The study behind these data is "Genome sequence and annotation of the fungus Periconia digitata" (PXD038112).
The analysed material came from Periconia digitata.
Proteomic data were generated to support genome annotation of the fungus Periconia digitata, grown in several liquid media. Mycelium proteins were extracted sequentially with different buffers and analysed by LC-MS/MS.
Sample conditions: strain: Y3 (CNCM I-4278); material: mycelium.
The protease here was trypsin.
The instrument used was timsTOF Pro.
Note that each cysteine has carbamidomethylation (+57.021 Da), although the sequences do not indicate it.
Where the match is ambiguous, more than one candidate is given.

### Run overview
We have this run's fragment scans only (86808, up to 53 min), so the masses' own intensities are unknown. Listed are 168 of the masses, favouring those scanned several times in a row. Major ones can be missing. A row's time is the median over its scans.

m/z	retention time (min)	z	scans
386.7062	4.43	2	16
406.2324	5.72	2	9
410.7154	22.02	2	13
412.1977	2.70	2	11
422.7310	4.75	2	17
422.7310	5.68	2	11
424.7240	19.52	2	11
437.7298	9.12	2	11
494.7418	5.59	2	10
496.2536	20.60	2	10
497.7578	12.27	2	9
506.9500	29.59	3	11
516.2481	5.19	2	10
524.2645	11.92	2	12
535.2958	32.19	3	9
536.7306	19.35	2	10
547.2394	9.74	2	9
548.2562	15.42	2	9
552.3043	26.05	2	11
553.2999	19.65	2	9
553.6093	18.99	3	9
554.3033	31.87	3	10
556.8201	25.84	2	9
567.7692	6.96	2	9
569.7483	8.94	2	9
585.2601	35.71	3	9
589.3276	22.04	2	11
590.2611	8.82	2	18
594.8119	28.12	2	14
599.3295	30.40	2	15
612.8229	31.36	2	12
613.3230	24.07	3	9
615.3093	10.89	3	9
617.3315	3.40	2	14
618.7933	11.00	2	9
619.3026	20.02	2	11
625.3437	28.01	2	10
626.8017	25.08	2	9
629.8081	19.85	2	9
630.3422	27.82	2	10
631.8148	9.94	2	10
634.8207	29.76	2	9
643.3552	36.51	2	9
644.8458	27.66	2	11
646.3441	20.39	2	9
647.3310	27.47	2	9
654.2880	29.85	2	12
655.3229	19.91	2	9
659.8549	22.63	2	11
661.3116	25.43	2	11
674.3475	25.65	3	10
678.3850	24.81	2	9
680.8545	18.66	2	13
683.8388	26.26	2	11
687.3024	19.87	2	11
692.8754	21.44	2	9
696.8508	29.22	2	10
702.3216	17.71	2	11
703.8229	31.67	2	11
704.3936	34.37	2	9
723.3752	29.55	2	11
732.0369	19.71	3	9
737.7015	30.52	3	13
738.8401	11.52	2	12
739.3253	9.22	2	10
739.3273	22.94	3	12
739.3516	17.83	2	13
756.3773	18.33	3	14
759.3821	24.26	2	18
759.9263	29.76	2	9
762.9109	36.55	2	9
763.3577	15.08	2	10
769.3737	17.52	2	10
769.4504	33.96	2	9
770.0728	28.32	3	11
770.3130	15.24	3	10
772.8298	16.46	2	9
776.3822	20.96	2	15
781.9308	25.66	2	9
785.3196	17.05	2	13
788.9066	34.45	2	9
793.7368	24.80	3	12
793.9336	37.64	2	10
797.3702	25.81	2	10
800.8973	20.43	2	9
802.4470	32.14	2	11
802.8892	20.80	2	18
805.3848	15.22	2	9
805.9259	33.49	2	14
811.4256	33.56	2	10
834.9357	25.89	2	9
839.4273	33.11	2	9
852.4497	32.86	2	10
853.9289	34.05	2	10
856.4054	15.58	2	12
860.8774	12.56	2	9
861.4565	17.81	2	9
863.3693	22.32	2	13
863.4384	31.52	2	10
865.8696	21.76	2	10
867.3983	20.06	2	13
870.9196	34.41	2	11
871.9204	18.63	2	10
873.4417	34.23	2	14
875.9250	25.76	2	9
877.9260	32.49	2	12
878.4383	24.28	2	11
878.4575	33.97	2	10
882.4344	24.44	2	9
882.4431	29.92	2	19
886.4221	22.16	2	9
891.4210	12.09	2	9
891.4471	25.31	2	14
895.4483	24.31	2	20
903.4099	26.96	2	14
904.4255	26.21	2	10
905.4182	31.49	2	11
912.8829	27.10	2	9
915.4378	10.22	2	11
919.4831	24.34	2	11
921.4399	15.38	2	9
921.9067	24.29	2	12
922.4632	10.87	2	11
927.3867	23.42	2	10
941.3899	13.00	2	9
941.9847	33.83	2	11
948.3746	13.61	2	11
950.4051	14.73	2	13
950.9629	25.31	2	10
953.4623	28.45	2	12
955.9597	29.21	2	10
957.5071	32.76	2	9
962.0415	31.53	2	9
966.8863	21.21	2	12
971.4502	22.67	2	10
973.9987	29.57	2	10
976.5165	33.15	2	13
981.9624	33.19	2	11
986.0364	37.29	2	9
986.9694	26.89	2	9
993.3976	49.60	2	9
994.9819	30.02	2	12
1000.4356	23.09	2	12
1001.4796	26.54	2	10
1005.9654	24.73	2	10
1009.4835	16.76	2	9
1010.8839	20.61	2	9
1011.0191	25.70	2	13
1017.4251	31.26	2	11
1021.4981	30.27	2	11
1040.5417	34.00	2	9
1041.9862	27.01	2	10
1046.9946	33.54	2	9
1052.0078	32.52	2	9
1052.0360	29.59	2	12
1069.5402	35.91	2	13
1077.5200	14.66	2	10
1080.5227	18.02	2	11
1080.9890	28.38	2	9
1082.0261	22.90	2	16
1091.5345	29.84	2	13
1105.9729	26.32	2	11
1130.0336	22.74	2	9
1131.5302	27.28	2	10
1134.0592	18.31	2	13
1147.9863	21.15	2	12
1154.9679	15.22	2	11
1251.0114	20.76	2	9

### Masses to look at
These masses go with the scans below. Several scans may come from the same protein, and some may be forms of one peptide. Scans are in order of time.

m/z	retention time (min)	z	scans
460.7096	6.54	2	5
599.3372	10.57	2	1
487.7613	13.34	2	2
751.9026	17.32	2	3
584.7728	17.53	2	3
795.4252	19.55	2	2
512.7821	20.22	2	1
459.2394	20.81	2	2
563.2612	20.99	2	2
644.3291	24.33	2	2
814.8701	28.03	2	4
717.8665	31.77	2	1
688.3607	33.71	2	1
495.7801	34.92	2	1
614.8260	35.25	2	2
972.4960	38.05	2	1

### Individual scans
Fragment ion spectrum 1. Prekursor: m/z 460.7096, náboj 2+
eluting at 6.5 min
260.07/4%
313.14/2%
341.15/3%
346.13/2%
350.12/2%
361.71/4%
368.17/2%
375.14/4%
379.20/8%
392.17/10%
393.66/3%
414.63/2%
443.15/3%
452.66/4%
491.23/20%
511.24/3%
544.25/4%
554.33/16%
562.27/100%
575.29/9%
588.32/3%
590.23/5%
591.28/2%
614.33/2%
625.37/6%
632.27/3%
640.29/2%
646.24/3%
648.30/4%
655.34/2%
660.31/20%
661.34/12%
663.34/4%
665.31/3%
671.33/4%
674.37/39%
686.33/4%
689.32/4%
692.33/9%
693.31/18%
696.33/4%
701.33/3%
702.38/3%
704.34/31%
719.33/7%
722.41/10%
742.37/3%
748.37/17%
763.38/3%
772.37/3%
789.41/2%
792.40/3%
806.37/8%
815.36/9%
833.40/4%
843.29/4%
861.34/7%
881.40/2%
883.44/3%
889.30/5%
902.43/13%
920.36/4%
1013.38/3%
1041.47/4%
Suggested sequence: GDSVAVCGR
Match confidence: 95%
Labelled peaks:
- y4, 491.23
- y5, 562.27
- y6, 661.34
- y7, 748.37
- y3-NH3, 375.14
- b6-H2O, 511.24

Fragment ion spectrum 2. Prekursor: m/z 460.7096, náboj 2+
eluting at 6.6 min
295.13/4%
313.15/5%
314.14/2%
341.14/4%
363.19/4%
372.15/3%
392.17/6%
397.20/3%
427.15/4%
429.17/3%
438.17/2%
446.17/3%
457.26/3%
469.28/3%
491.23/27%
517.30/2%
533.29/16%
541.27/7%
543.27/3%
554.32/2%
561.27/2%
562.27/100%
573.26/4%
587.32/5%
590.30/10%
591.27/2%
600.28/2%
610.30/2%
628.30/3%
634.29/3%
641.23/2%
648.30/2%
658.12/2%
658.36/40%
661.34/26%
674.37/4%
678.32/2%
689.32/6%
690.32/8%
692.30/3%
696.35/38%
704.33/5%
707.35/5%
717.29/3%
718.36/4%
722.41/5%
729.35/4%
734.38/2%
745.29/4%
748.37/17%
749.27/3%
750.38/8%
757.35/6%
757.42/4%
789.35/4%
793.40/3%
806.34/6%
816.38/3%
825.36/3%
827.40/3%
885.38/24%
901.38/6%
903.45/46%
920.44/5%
Same precursor as scan 1 and at about the same time. The peaks in common include that scan's y4, y5, y6 and y7.
Suggested sequence: GDSVAVCGR
Match confidence: 90%
Labelled peaks:
- y3, 392.17
- y4, 491.23
- y5, 562.27
- y6, 661.34
- y7, 748.37
- b4-H2O, 341.14

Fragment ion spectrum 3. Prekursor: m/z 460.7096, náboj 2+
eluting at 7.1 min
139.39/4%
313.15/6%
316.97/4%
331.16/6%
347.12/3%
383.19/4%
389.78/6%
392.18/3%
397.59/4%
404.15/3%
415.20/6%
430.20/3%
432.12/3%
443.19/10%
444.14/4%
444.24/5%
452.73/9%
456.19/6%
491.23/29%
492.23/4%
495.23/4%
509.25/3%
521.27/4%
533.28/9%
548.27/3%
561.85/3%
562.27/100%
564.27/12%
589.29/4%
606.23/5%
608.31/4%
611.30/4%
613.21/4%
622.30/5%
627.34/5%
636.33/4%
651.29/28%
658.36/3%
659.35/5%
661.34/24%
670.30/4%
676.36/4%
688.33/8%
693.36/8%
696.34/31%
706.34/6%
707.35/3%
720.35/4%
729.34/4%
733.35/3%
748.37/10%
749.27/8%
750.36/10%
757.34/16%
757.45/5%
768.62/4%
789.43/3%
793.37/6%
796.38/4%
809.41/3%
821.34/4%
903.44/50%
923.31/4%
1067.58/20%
The same precursor as scan 1. Shared peaks include scan 1's y4, y5, y6 and y7.
Suggested sequence: GDSVAVCGR
Match confidence: 60%
Labelled peaks:
- y4, 491.23
- y5, 562.27
- y6, 661.34
- y7, 748.37
- b5, 430.20

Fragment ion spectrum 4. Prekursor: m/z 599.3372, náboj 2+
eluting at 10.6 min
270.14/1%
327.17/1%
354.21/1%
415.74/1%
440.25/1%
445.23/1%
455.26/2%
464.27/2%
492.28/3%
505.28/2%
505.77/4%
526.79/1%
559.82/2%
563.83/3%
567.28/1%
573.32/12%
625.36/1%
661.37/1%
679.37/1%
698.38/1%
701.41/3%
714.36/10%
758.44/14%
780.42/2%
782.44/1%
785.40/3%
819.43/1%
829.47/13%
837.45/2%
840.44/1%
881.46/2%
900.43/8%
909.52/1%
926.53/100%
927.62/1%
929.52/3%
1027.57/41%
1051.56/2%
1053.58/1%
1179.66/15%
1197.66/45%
Suggested sequence: AVTPAGKPDLTK
Match confidence: 99%
Labelled peaks:
- y5, 573.32
- y6, 701.41
- y7, 758.44
- y8, 829.47
- y9, 926.53
- y10, 1027.57
- y11²⁺, 563.83
- b5, 440.25
- b7, 625.36
- b9, 837.45
- b11, 1051.56
- y10-H2O²⁺, 505.28
- y10-NH3²⁺, 505.77
- b9-H2O, 819.43

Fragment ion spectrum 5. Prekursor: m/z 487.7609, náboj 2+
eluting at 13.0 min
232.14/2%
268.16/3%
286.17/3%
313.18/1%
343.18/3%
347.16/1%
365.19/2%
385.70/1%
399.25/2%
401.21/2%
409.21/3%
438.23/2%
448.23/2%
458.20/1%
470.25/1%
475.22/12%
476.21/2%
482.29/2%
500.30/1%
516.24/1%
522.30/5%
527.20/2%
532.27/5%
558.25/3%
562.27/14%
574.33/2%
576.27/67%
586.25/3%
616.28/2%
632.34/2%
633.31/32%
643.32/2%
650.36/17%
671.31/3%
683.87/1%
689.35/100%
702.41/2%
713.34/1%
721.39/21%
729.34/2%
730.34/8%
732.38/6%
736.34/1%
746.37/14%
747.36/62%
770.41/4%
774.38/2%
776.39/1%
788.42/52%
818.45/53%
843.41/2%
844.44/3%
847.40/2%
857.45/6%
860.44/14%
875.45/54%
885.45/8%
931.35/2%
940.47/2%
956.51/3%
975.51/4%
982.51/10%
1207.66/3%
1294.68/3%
Suggested sequence: VSVLTQDGR
Match confidence: 99%
Labelled peaks:
- y2, 232.14
- y4, 475.22
- y5, 576.27
- y6, 689.35
- y7, 788.42
- y8, 875.45
- y8²⁺, 438.23
- b4, 399.25
- b5, 500.30
- y5-H2O, 558.25
- y7-H2O, 770.41
- y7-H2O²⁺, 385.70
- y8-H2O, 857.45
- b3-H2O, 268.16
- b5-H2O, 482.29
Apparently also in the isolation window: EDVANCLR (2+), giving y3 448.23, y4 562.27, y5 633.31, y6 732.38, y7 847.40

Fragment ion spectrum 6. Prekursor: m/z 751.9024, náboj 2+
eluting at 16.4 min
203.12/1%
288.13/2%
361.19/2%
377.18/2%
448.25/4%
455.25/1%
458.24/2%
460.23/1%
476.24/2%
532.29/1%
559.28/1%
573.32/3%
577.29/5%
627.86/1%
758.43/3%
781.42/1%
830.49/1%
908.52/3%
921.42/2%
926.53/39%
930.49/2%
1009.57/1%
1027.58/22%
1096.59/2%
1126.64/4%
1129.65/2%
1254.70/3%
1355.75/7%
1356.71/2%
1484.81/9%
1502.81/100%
Against scan 4, the neutral mass is about 305.13 Da heavier. The peaks in common include that scan's y5, y7, y9 and y10. Moved by the same mass: scan 4's b7 to 930.49 (b10 here), b11 to 1356.71 (b14 here).
Suggested sequence: FTGAVTPAGKPDLTK
Match confidence: 99%
Labelled peaks:
- y5, 573.32
- y7, 758.43
- y9, 926.53
- y10, 1027.58
- y11, 1126.64
- y13, 1254.70
- y13²⁺, 627.86
- y14, 1355.75
- b4, 377.18
- b5, 476.24
- b6, 577.29
- b10, 930.49
- b14, 1356.71
- y9-H2O, 908.52
- y9-NH3²⁺, 455.25
- y10-H2O, 1009.57
- b5-H2O, 458.24
- b6-H2O, 559.28
- prec, 1502.81

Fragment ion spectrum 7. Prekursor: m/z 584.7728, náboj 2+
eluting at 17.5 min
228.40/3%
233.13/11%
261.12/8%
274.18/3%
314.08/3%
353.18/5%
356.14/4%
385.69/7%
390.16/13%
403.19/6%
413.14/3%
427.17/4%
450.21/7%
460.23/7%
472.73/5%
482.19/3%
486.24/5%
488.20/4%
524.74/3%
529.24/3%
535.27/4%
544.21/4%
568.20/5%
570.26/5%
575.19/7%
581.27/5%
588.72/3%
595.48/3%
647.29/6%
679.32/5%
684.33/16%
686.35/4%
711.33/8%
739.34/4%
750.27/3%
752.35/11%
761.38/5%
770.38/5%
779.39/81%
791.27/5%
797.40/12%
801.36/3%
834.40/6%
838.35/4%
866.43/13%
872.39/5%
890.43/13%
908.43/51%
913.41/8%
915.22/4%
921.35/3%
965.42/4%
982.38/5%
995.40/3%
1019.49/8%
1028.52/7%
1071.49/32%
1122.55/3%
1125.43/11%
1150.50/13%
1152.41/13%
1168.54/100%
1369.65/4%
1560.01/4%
Suggested sequence: PYEPTAEFSK
Match confidence: 60%
Labelled peaks:
- y7, 779.39
- y8, 908.43
- y9, 1071.49
- b2, 261.12
- b3, 390.16
- y7-H2O, 761.38
- y8-H2O, 890.43
- b5-H2O, 570.26
- a2, 233.13
- prec, 1168.54

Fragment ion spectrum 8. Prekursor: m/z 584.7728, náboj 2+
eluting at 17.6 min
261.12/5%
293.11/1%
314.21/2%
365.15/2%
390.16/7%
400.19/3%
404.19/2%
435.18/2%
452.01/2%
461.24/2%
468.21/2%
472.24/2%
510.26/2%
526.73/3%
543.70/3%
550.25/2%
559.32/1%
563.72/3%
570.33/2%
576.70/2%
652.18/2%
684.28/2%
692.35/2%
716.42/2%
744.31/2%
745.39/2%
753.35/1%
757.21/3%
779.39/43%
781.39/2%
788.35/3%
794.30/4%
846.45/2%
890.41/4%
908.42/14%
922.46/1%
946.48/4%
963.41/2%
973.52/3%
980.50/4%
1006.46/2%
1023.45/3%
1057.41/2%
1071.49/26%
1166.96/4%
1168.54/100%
Suggested sequence: PYEPTAEFSK
Match confidence: 99%
Labelled peaks:
- y4, 510.26
- y7, 779.39
- y8, 908.42
- y9, 1071.49
- b3, 390.16
- b7, 788.35
- y8-H2O, 890.41
- int(AEFS), 435.18

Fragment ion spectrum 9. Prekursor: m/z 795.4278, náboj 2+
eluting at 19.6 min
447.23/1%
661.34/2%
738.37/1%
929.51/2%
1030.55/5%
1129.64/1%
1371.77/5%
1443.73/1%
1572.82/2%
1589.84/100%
Suggested sequence: AFIEVTGADKPSVQK
Match confidence: 90%
Labelled peaks:
- y9, 929.51
- y10, 1030.55
- y11, 1129.64
- y13, 1371.77
- b6, 661.34
- b14, 1443.73

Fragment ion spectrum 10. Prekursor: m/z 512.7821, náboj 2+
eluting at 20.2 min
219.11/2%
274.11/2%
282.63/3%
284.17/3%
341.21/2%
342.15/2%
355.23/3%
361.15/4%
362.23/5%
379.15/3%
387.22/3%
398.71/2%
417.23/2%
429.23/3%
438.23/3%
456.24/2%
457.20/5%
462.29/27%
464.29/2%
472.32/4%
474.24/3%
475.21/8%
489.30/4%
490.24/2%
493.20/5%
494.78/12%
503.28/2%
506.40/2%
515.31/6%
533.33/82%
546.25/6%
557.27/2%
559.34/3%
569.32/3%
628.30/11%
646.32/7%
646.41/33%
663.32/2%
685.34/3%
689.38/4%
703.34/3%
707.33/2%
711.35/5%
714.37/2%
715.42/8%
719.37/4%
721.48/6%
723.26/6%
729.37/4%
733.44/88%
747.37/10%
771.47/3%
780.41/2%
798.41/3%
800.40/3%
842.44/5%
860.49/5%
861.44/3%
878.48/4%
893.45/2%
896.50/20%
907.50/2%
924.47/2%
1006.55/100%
Suggested sequence: QYSLATTLK
Match confidence: 99%
Labelled peaks:
- y4, 462.29
- y5, 533.33
- y6, 646.41
- y7, 733.44
- y8, 896.50
- b3, 379.15
- y5-H2O, 515.31
- y7-H2O, 715.42
- y8-H2O, 878.48
- b2-H2O, 274.11
- b3-H2O, 361.15
- b4-H2O, 474.24
- b4-NH3, 475.21
- b5-NH3, 546.25
- b6-H2O, 646.32
- b7-H2O, 747.37
- b8-NH3, 861.44

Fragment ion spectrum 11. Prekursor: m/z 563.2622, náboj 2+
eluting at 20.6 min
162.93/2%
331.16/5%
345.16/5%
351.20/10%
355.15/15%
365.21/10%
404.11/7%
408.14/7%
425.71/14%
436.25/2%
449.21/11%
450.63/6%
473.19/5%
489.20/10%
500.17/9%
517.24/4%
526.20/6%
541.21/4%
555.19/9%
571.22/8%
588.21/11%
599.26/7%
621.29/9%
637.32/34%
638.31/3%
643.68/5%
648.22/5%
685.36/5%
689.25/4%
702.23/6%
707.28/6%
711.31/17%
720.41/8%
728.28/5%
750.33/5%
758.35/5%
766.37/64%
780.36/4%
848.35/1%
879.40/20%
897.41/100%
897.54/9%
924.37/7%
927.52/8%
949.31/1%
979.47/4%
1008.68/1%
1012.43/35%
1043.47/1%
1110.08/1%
Suggested sequence: LDMESNAAFK
Match confidence: 99%
Labelled peaks:
- y3, 365.21
- y4, 436.25
- y6, 637.32
- y7, 766.37
- y8, 897.41
- y8²⁺, 449.21
- y9, 1012.43
- b4, 489.20
- y8-H2O, 879.40

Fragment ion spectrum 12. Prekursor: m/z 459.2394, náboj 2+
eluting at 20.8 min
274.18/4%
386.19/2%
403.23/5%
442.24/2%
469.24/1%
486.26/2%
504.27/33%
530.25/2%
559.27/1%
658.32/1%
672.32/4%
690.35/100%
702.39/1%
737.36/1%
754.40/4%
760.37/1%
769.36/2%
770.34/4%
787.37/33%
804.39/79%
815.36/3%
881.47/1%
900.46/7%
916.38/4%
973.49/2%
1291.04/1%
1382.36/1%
Suggested sequence: INWTEVR
Match confidence: 99%
Labelled peaks:
- y2, 274.18
- y3, 403.23
- y4, 504.27
- y5, 690.35
- y6, 804.39
- y4-H2O, 486.26
- y6-NH3, 787.37

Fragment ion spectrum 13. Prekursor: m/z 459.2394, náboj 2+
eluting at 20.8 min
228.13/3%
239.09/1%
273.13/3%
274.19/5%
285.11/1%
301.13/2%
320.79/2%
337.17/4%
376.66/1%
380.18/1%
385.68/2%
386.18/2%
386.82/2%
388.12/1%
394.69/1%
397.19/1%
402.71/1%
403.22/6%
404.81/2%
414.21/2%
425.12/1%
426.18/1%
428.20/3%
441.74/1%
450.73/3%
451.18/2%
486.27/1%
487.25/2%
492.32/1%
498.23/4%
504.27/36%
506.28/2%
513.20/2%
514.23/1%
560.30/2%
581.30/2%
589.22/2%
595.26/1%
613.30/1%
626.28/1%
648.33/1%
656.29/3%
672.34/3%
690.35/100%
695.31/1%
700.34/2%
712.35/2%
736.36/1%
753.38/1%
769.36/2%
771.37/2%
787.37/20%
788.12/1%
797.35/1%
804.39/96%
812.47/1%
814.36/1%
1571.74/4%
The same precursor as scan 12 and at about the same time. Shared peaks include that scan's y2, y3, y4, y5 and y6.
Suggested sequence: INWTEVR
Match confidence: 99%
Labelled peaks:
- y2, 274.19
- y3, 403.22
- y4, 504.27
- y5, 690.35
- y6, 804.39
- y6²⁺, 402.71
- b2, 228.13
- b3, 414.21
- y4-H2O, 486.27
- y4-NH3, 487.25
- y5-H2O, 672.34
- y5-NH3²⁺, 337.17
- y6-NH3, 787.37
- b3-NH3, 397.19
- b4-NH3, 498.23
- b5-H2O, 626.28
- prec-NH3²⁺, 450.73
- int(NW-CO), 273.13
- int(NW), 301.13

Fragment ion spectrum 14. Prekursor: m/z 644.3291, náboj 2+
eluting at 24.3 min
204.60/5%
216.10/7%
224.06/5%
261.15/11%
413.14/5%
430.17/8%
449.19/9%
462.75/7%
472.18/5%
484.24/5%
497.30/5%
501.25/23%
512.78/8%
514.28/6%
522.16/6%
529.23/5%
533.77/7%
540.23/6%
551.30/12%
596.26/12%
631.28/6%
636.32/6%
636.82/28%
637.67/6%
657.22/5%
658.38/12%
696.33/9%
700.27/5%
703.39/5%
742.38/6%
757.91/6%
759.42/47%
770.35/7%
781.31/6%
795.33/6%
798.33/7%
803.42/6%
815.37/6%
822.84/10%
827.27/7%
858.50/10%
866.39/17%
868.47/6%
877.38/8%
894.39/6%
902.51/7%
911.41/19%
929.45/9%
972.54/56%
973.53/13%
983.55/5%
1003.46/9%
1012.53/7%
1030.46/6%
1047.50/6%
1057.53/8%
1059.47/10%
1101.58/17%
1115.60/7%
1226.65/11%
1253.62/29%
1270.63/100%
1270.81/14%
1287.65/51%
Suggested sequence: WENVTNAIVNK
Match confidence: 99%
Labelled peaks:
- y2, 261.15
- y7, 759.42
- y8, 858.50
- y9, 972.54
- y10, 1101.58
- y10²⁺, 551.30
- b3, 430.17
- b4, 529.23
- b7, 815.37
- b3-NH3, 413.14
- b7-NH3, 798.33
- b8-NH3, 911.41

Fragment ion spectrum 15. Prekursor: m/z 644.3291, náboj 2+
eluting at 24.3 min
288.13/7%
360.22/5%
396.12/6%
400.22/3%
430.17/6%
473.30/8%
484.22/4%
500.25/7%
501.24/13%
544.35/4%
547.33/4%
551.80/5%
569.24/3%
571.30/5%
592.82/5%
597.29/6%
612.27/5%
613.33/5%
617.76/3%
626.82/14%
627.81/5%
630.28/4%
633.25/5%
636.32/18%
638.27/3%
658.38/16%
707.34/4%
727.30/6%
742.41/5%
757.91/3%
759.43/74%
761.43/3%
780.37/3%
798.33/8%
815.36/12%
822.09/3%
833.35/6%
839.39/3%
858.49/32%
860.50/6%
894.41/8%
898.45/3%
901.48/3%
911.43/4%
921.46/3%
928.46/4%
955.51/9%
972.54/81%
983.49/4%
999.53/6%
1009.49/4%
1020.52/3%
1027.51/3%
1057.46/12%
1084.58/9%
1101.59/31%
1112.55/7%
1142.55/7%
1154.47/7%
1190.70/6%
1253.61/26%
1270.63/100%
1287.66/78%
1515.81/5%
The same precursor as scan 14 and at about the same time. Recurring here: scan 14's b3, b7, y7, y8, y9 and y10.
Suggested sequence: WENVTNAIVNK
Match confidence: 99%
Labelled peaks:
- y3, 360.22
- y4, 473.30
- y5, 544.35
- y6, 658.38
- y7, 759.43
- y8, 858.49
- y9, 972.54
- y10, 1101.59
- b3, 430.17
- b5, 630.28
- b7, 815.36
- b8, 928.46
- b9, 1027.51
- y7-NH3, 742.41
- y9-NH3, 955.51
- b5-H2O, 612.27
- b6-NH3, 727.30
- b7-NH3, 798.33
- b8-NH3, 911.43
- b9-H2O, 1009.49
- a2, 288.13
- prec, 1287.66
- int(TNAI), 400.22

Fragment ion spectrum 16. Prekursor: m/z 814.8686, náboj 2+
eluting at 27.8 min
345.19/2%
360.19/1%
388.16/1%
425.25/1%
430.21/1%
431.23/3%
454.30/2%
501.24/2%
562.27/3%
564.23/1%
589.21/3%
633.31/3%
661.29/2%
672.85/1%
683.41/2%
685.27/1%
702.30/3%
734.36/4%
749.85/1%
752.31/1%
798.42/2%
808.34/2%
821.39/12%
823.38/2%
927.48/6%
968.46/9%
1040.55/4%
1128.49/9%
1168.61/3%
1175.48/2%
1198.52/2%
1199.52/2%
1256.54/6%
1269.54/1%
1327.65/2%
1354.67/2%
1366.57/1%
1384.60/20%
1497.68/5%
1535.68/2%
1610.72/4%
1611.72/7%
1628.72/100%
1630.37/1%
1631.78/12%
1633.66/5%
Suggested sequence: CNWQIEDTQPPLK
Match confidence: 90%
Labelled peaks:
- y4, 454.30
- y6, 683.41
- y7, 798.42
- y8, 927.48
- y9, 1040.55
- y10, 1168.61
- y11, 1354.67
- b4, 589.21
- b5, 702.30
- b9, 1175.48
- b5-NH3, 685.27

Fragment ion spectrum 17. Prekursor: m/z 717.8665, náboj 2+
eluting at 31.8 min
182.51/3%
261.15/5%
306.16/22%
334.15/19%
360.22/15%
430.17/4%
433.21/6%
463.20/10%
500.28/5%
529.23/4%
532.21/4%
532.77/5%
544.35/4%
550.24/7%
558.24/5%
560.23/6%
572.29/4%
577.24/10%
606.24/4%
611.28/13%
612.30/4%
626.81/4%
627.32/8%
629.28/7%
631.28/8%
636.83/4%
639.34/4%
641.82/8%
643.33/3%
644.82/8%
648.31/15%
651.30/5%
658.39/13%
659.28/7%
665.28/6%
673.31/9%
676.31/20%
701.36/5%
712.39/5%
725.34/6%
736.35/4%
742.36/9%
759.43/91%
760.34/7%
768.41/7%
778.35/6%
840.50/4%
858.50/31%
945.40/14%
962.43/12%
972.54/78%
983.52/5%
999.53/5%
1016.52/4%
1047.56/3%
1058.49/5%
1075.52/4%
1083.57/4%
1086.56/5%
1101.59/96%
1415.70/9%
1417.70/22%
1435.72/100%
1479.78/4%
Against scan 14, the neutral mass is about 147.07 Da heavier. Recurring here: scan 14's y7, y8, y9 and y10. Shifted by that mass: that scan's b3 to 577.24 (b4 here), b4 to 676.31 (b5 here), b7 to 962.43 (b8 here).
Suggested sequence: FWENVTNAIVNK
Match confidence: 99%
Labelled peaks:
- y5, 544.35
- y6, 658.39
- y7, 759.43
- y8, 858.50
- y9, 972.54
- y10, 1101.59
- b2, 334.15
- b3, 463.20
- b4, 577.24
- b5, 676.31
- b8, 962.43
- b9, 1075.52
- y8-H2O, 840.50
- y10-H2O, 1083.57
- b5-NH3, 659.28
- b6-NH3, 760.34
- b8-NH3, 945.40
- b9-NH3, 1058.49
- a2, 306.16
- a5, 648.31
- int(WEN), 430.17
- int(WENV), 529.23

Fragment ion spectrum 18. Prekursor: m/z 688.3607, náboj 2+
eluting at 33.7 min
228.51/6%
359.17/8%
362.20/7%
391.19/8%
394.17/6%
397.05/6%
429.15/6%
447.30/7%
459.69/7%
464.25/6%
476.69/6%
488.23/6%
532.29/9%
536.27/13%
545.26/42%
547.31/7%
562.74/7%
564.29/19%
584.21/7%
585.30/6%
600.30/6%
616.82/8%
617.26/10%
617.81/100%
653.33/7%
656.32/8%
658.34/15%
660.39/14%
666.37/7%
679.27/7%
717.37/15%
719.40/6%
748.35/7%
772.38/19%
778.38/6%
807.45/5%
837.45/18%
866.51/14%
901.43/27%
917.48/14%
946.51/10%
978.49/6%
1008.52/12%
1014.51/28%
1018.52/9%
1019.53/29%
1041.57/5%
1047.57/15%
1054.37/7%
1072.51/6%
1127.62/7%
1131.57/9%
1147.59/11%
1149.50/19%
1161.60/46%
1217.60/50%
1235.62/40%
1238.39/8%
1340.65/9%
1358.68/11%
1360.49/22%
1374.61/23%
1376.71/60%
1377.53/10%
Suggested sequence: FTLLENLPDASR
Match confidence: 99%
Labelled peaks:
- y5, 545.26
- y6, 658.34
- y7, 772.38
- y8, 901.43
- y9, 1014.51
- y10²⁺, 564.29
- b3, 362.20

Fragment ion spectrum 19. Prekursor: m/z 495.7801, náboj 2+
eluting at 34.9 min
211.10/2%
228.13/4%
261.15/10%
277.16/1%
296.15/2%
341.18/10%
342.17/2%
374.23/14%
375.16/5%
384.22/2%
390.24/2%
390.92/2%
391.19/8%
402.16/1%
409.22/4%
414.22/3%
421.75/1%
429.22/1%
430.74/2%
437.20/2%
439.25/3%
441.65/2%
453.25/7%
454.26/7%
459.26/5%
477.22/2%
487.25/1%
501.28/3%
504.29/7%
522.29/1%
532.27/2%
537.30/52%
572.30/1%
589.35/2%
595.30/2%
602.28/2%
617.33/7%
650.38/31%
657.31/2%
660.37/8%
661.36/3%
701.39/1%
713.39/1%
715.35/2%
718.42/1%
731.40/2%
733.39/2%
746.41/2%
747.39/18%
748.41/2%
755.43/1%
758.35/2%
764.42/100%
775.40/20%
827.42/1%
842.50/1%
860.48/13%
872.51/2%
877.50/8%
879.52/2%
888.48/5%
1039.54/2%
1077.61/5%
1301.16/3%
Suggested sequence: (ac)-ALNIYLNK
Match confidence: 99%
Labelled peaks:
- y2, 261.15
- y3, 374.23
- y4, 537.30
- y5, 650.38
- y6, 764.42
- y7, 877.50
- y7²⁺, 439.25
- b3, 341.18
- b4, 454.26
- b5, 617.33
- y6-NH3, 747.39
- y7-NH3, 860.48
- y7-NH3²⁺, 430.74
- b6-NH3, 713.39
- b7-NH3, 827.42
- int(LN), 228.13
- int(NIY), 391.19

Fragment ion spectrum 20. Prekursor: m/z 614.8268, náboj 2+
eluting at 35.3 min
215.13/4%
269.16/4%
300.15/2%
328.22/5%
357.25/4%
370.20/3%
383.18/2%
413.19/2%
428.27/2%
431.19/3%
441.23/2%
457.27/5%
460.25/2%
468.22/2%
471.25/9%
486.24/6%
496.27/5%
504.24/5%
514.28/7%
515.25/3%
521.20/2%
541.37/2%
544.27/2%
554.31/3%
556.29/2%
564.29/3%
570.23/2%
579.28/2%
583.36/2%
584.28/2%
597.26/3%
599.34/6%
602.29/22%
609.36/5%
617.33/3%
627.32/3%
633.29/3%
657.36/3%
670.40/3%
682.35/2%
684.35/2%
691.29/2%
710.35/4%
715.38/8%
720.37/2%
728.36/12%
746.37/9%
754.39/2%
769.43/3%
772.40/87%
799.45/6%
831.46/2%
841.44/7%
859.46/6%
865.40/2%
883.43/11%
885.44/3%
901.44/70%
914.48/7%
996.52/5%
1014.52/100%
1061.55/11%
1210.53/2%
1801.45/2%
Against scan 18, this peptide measures about 147.07 Da lighter. Recurring here: scan 18's y7, y8 and y9.
Suggested sequence: TLLENLPDASR
Match confidence: 55%
Labelled peaks:
- y7, 772.40
- y8, 901.44
- y9, 1014.52
- b3, 328.22
- b4, 457.27
- y7-H2O, 754.39
- y8-H2O, 883.43
- y9-H2O, 996.52

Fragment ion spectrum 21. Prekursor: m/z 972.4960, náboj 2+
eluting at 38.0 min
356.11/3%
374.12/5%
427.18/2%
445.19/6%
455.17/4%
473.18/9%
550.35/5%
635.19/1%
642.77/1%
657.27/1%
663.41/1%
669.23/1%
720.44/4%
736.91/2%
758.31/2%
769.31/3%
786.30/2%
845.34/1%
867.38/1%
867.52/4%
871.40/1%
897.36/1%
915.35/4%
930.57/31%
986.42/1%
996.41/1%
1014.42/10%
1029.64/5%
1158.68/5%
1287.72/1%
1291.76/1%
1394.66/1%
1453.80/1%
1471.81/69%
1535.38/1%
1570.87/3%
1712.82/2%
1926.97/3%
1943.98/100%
Suggested sequence: EEDVPSEEVPLGLYIVR
Match confidence: 99%
Labelled peaks:
- y5, 663.41
- y6, 720.44
- y8, 930.57
- y9, 1029.64
- y10, 1158.68
- y11, 1287.72
- y13, 1471.81
- y14, 1570.87
- b3, 374.12
- b4, 473.18
- b6, 657.27
- b7, 786.30
- b8, 915.35
- b9, 1014.42
- b13, 1394.66
- y13-H2O, 1453.80
- b3-H2O, 356.11
- b4-H2O, 455.17
- b9-H2O, 996.41
- a4, 445.19
- a7, 758.31
- prec, 1943.98

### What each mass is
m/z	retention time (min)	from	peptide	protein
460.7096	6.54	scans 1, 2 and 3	GDSVAVCGR	LSM8
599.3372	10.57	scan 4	AVTPAGKPDLTK	Oxysterol-binding protein (A0A9W4UQD2)
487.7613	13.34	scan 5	VSVLTQDGR	LSM8
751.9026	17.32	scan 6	FTGAVTPAGKPDLTK	Oxysterol-binding protein (A0A9W4UQD2)
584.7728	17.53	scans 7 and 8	PYEPTAEFSK	Proteasome activator subunit 4 (A0A9W4U764)
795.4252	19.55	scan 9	AFIEVTGADKPSVQK	Proteasome activator subunit 4 (A0A9W4U764)
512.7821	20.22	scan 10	QYSLATTLK	Oxysterol-binding protein (A0A9W4UQD2)
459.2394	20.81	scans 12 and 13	INWTEVR	LSM8
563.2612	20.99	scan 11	LDMESNAAFK	Proteasome activator subunit 4 (A0A9W4U764)
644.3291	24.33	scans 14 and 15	WENVTNAIVNK	Oxysterol-binding protein (A0A9W4UQD2)
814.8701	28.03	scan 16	CNWQIEDTQPPLK	Oxysterol-binding protein (A0A9W4UQD2)
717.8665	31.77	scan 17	FWENVTNAIVNK	Oxysterol-binding protein (A0A9W4UQD2)
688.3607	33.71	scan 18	FTLLENLPDASR	Proteasome activator subunit 4 (A0A9W4U764)
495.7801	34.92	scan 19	(ac)-ALNIYLNK	LSM8
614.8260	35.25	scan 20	TLLENLPDASR (uncertain)	Proteasome activator subunit 4 (A0A9W4U764), if the peptide is right
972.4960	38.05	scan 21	EEDVPSEEVPLGLYIVR	LSM8

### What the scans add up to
- Scans 1, 2, 5, 12, 13, 19 and 21: 5 peptides of LSM2-LSM8 complex subunit LSM8 (LSM8, A0A9W4U1D7). These scans cover residues 2-9, 11-19, 48-73 and 82-88 of its 98 residues. Scan 3 may belong here too.
- Scans 4, 6, 10, 14, 15, 16 and 17: 6 peptides of Oxysterol-binding protein (PDIGIT_LOCUS11571, A0A9W4UQD2). These scans cover residues 151-163, 386-406 and 432-446 of its 471 residues.
- Scans 8, 9, 11 and 18: 4 peptides of Proteasome activator subunit 4 (PDIGIT_LOCUS3582, A0A9W4U764). These scans cover residues 644-655, 1181-1195, 1568-1577 and 1657-1666 of its 1967 residues. Scans 7 and 20 may belong here too.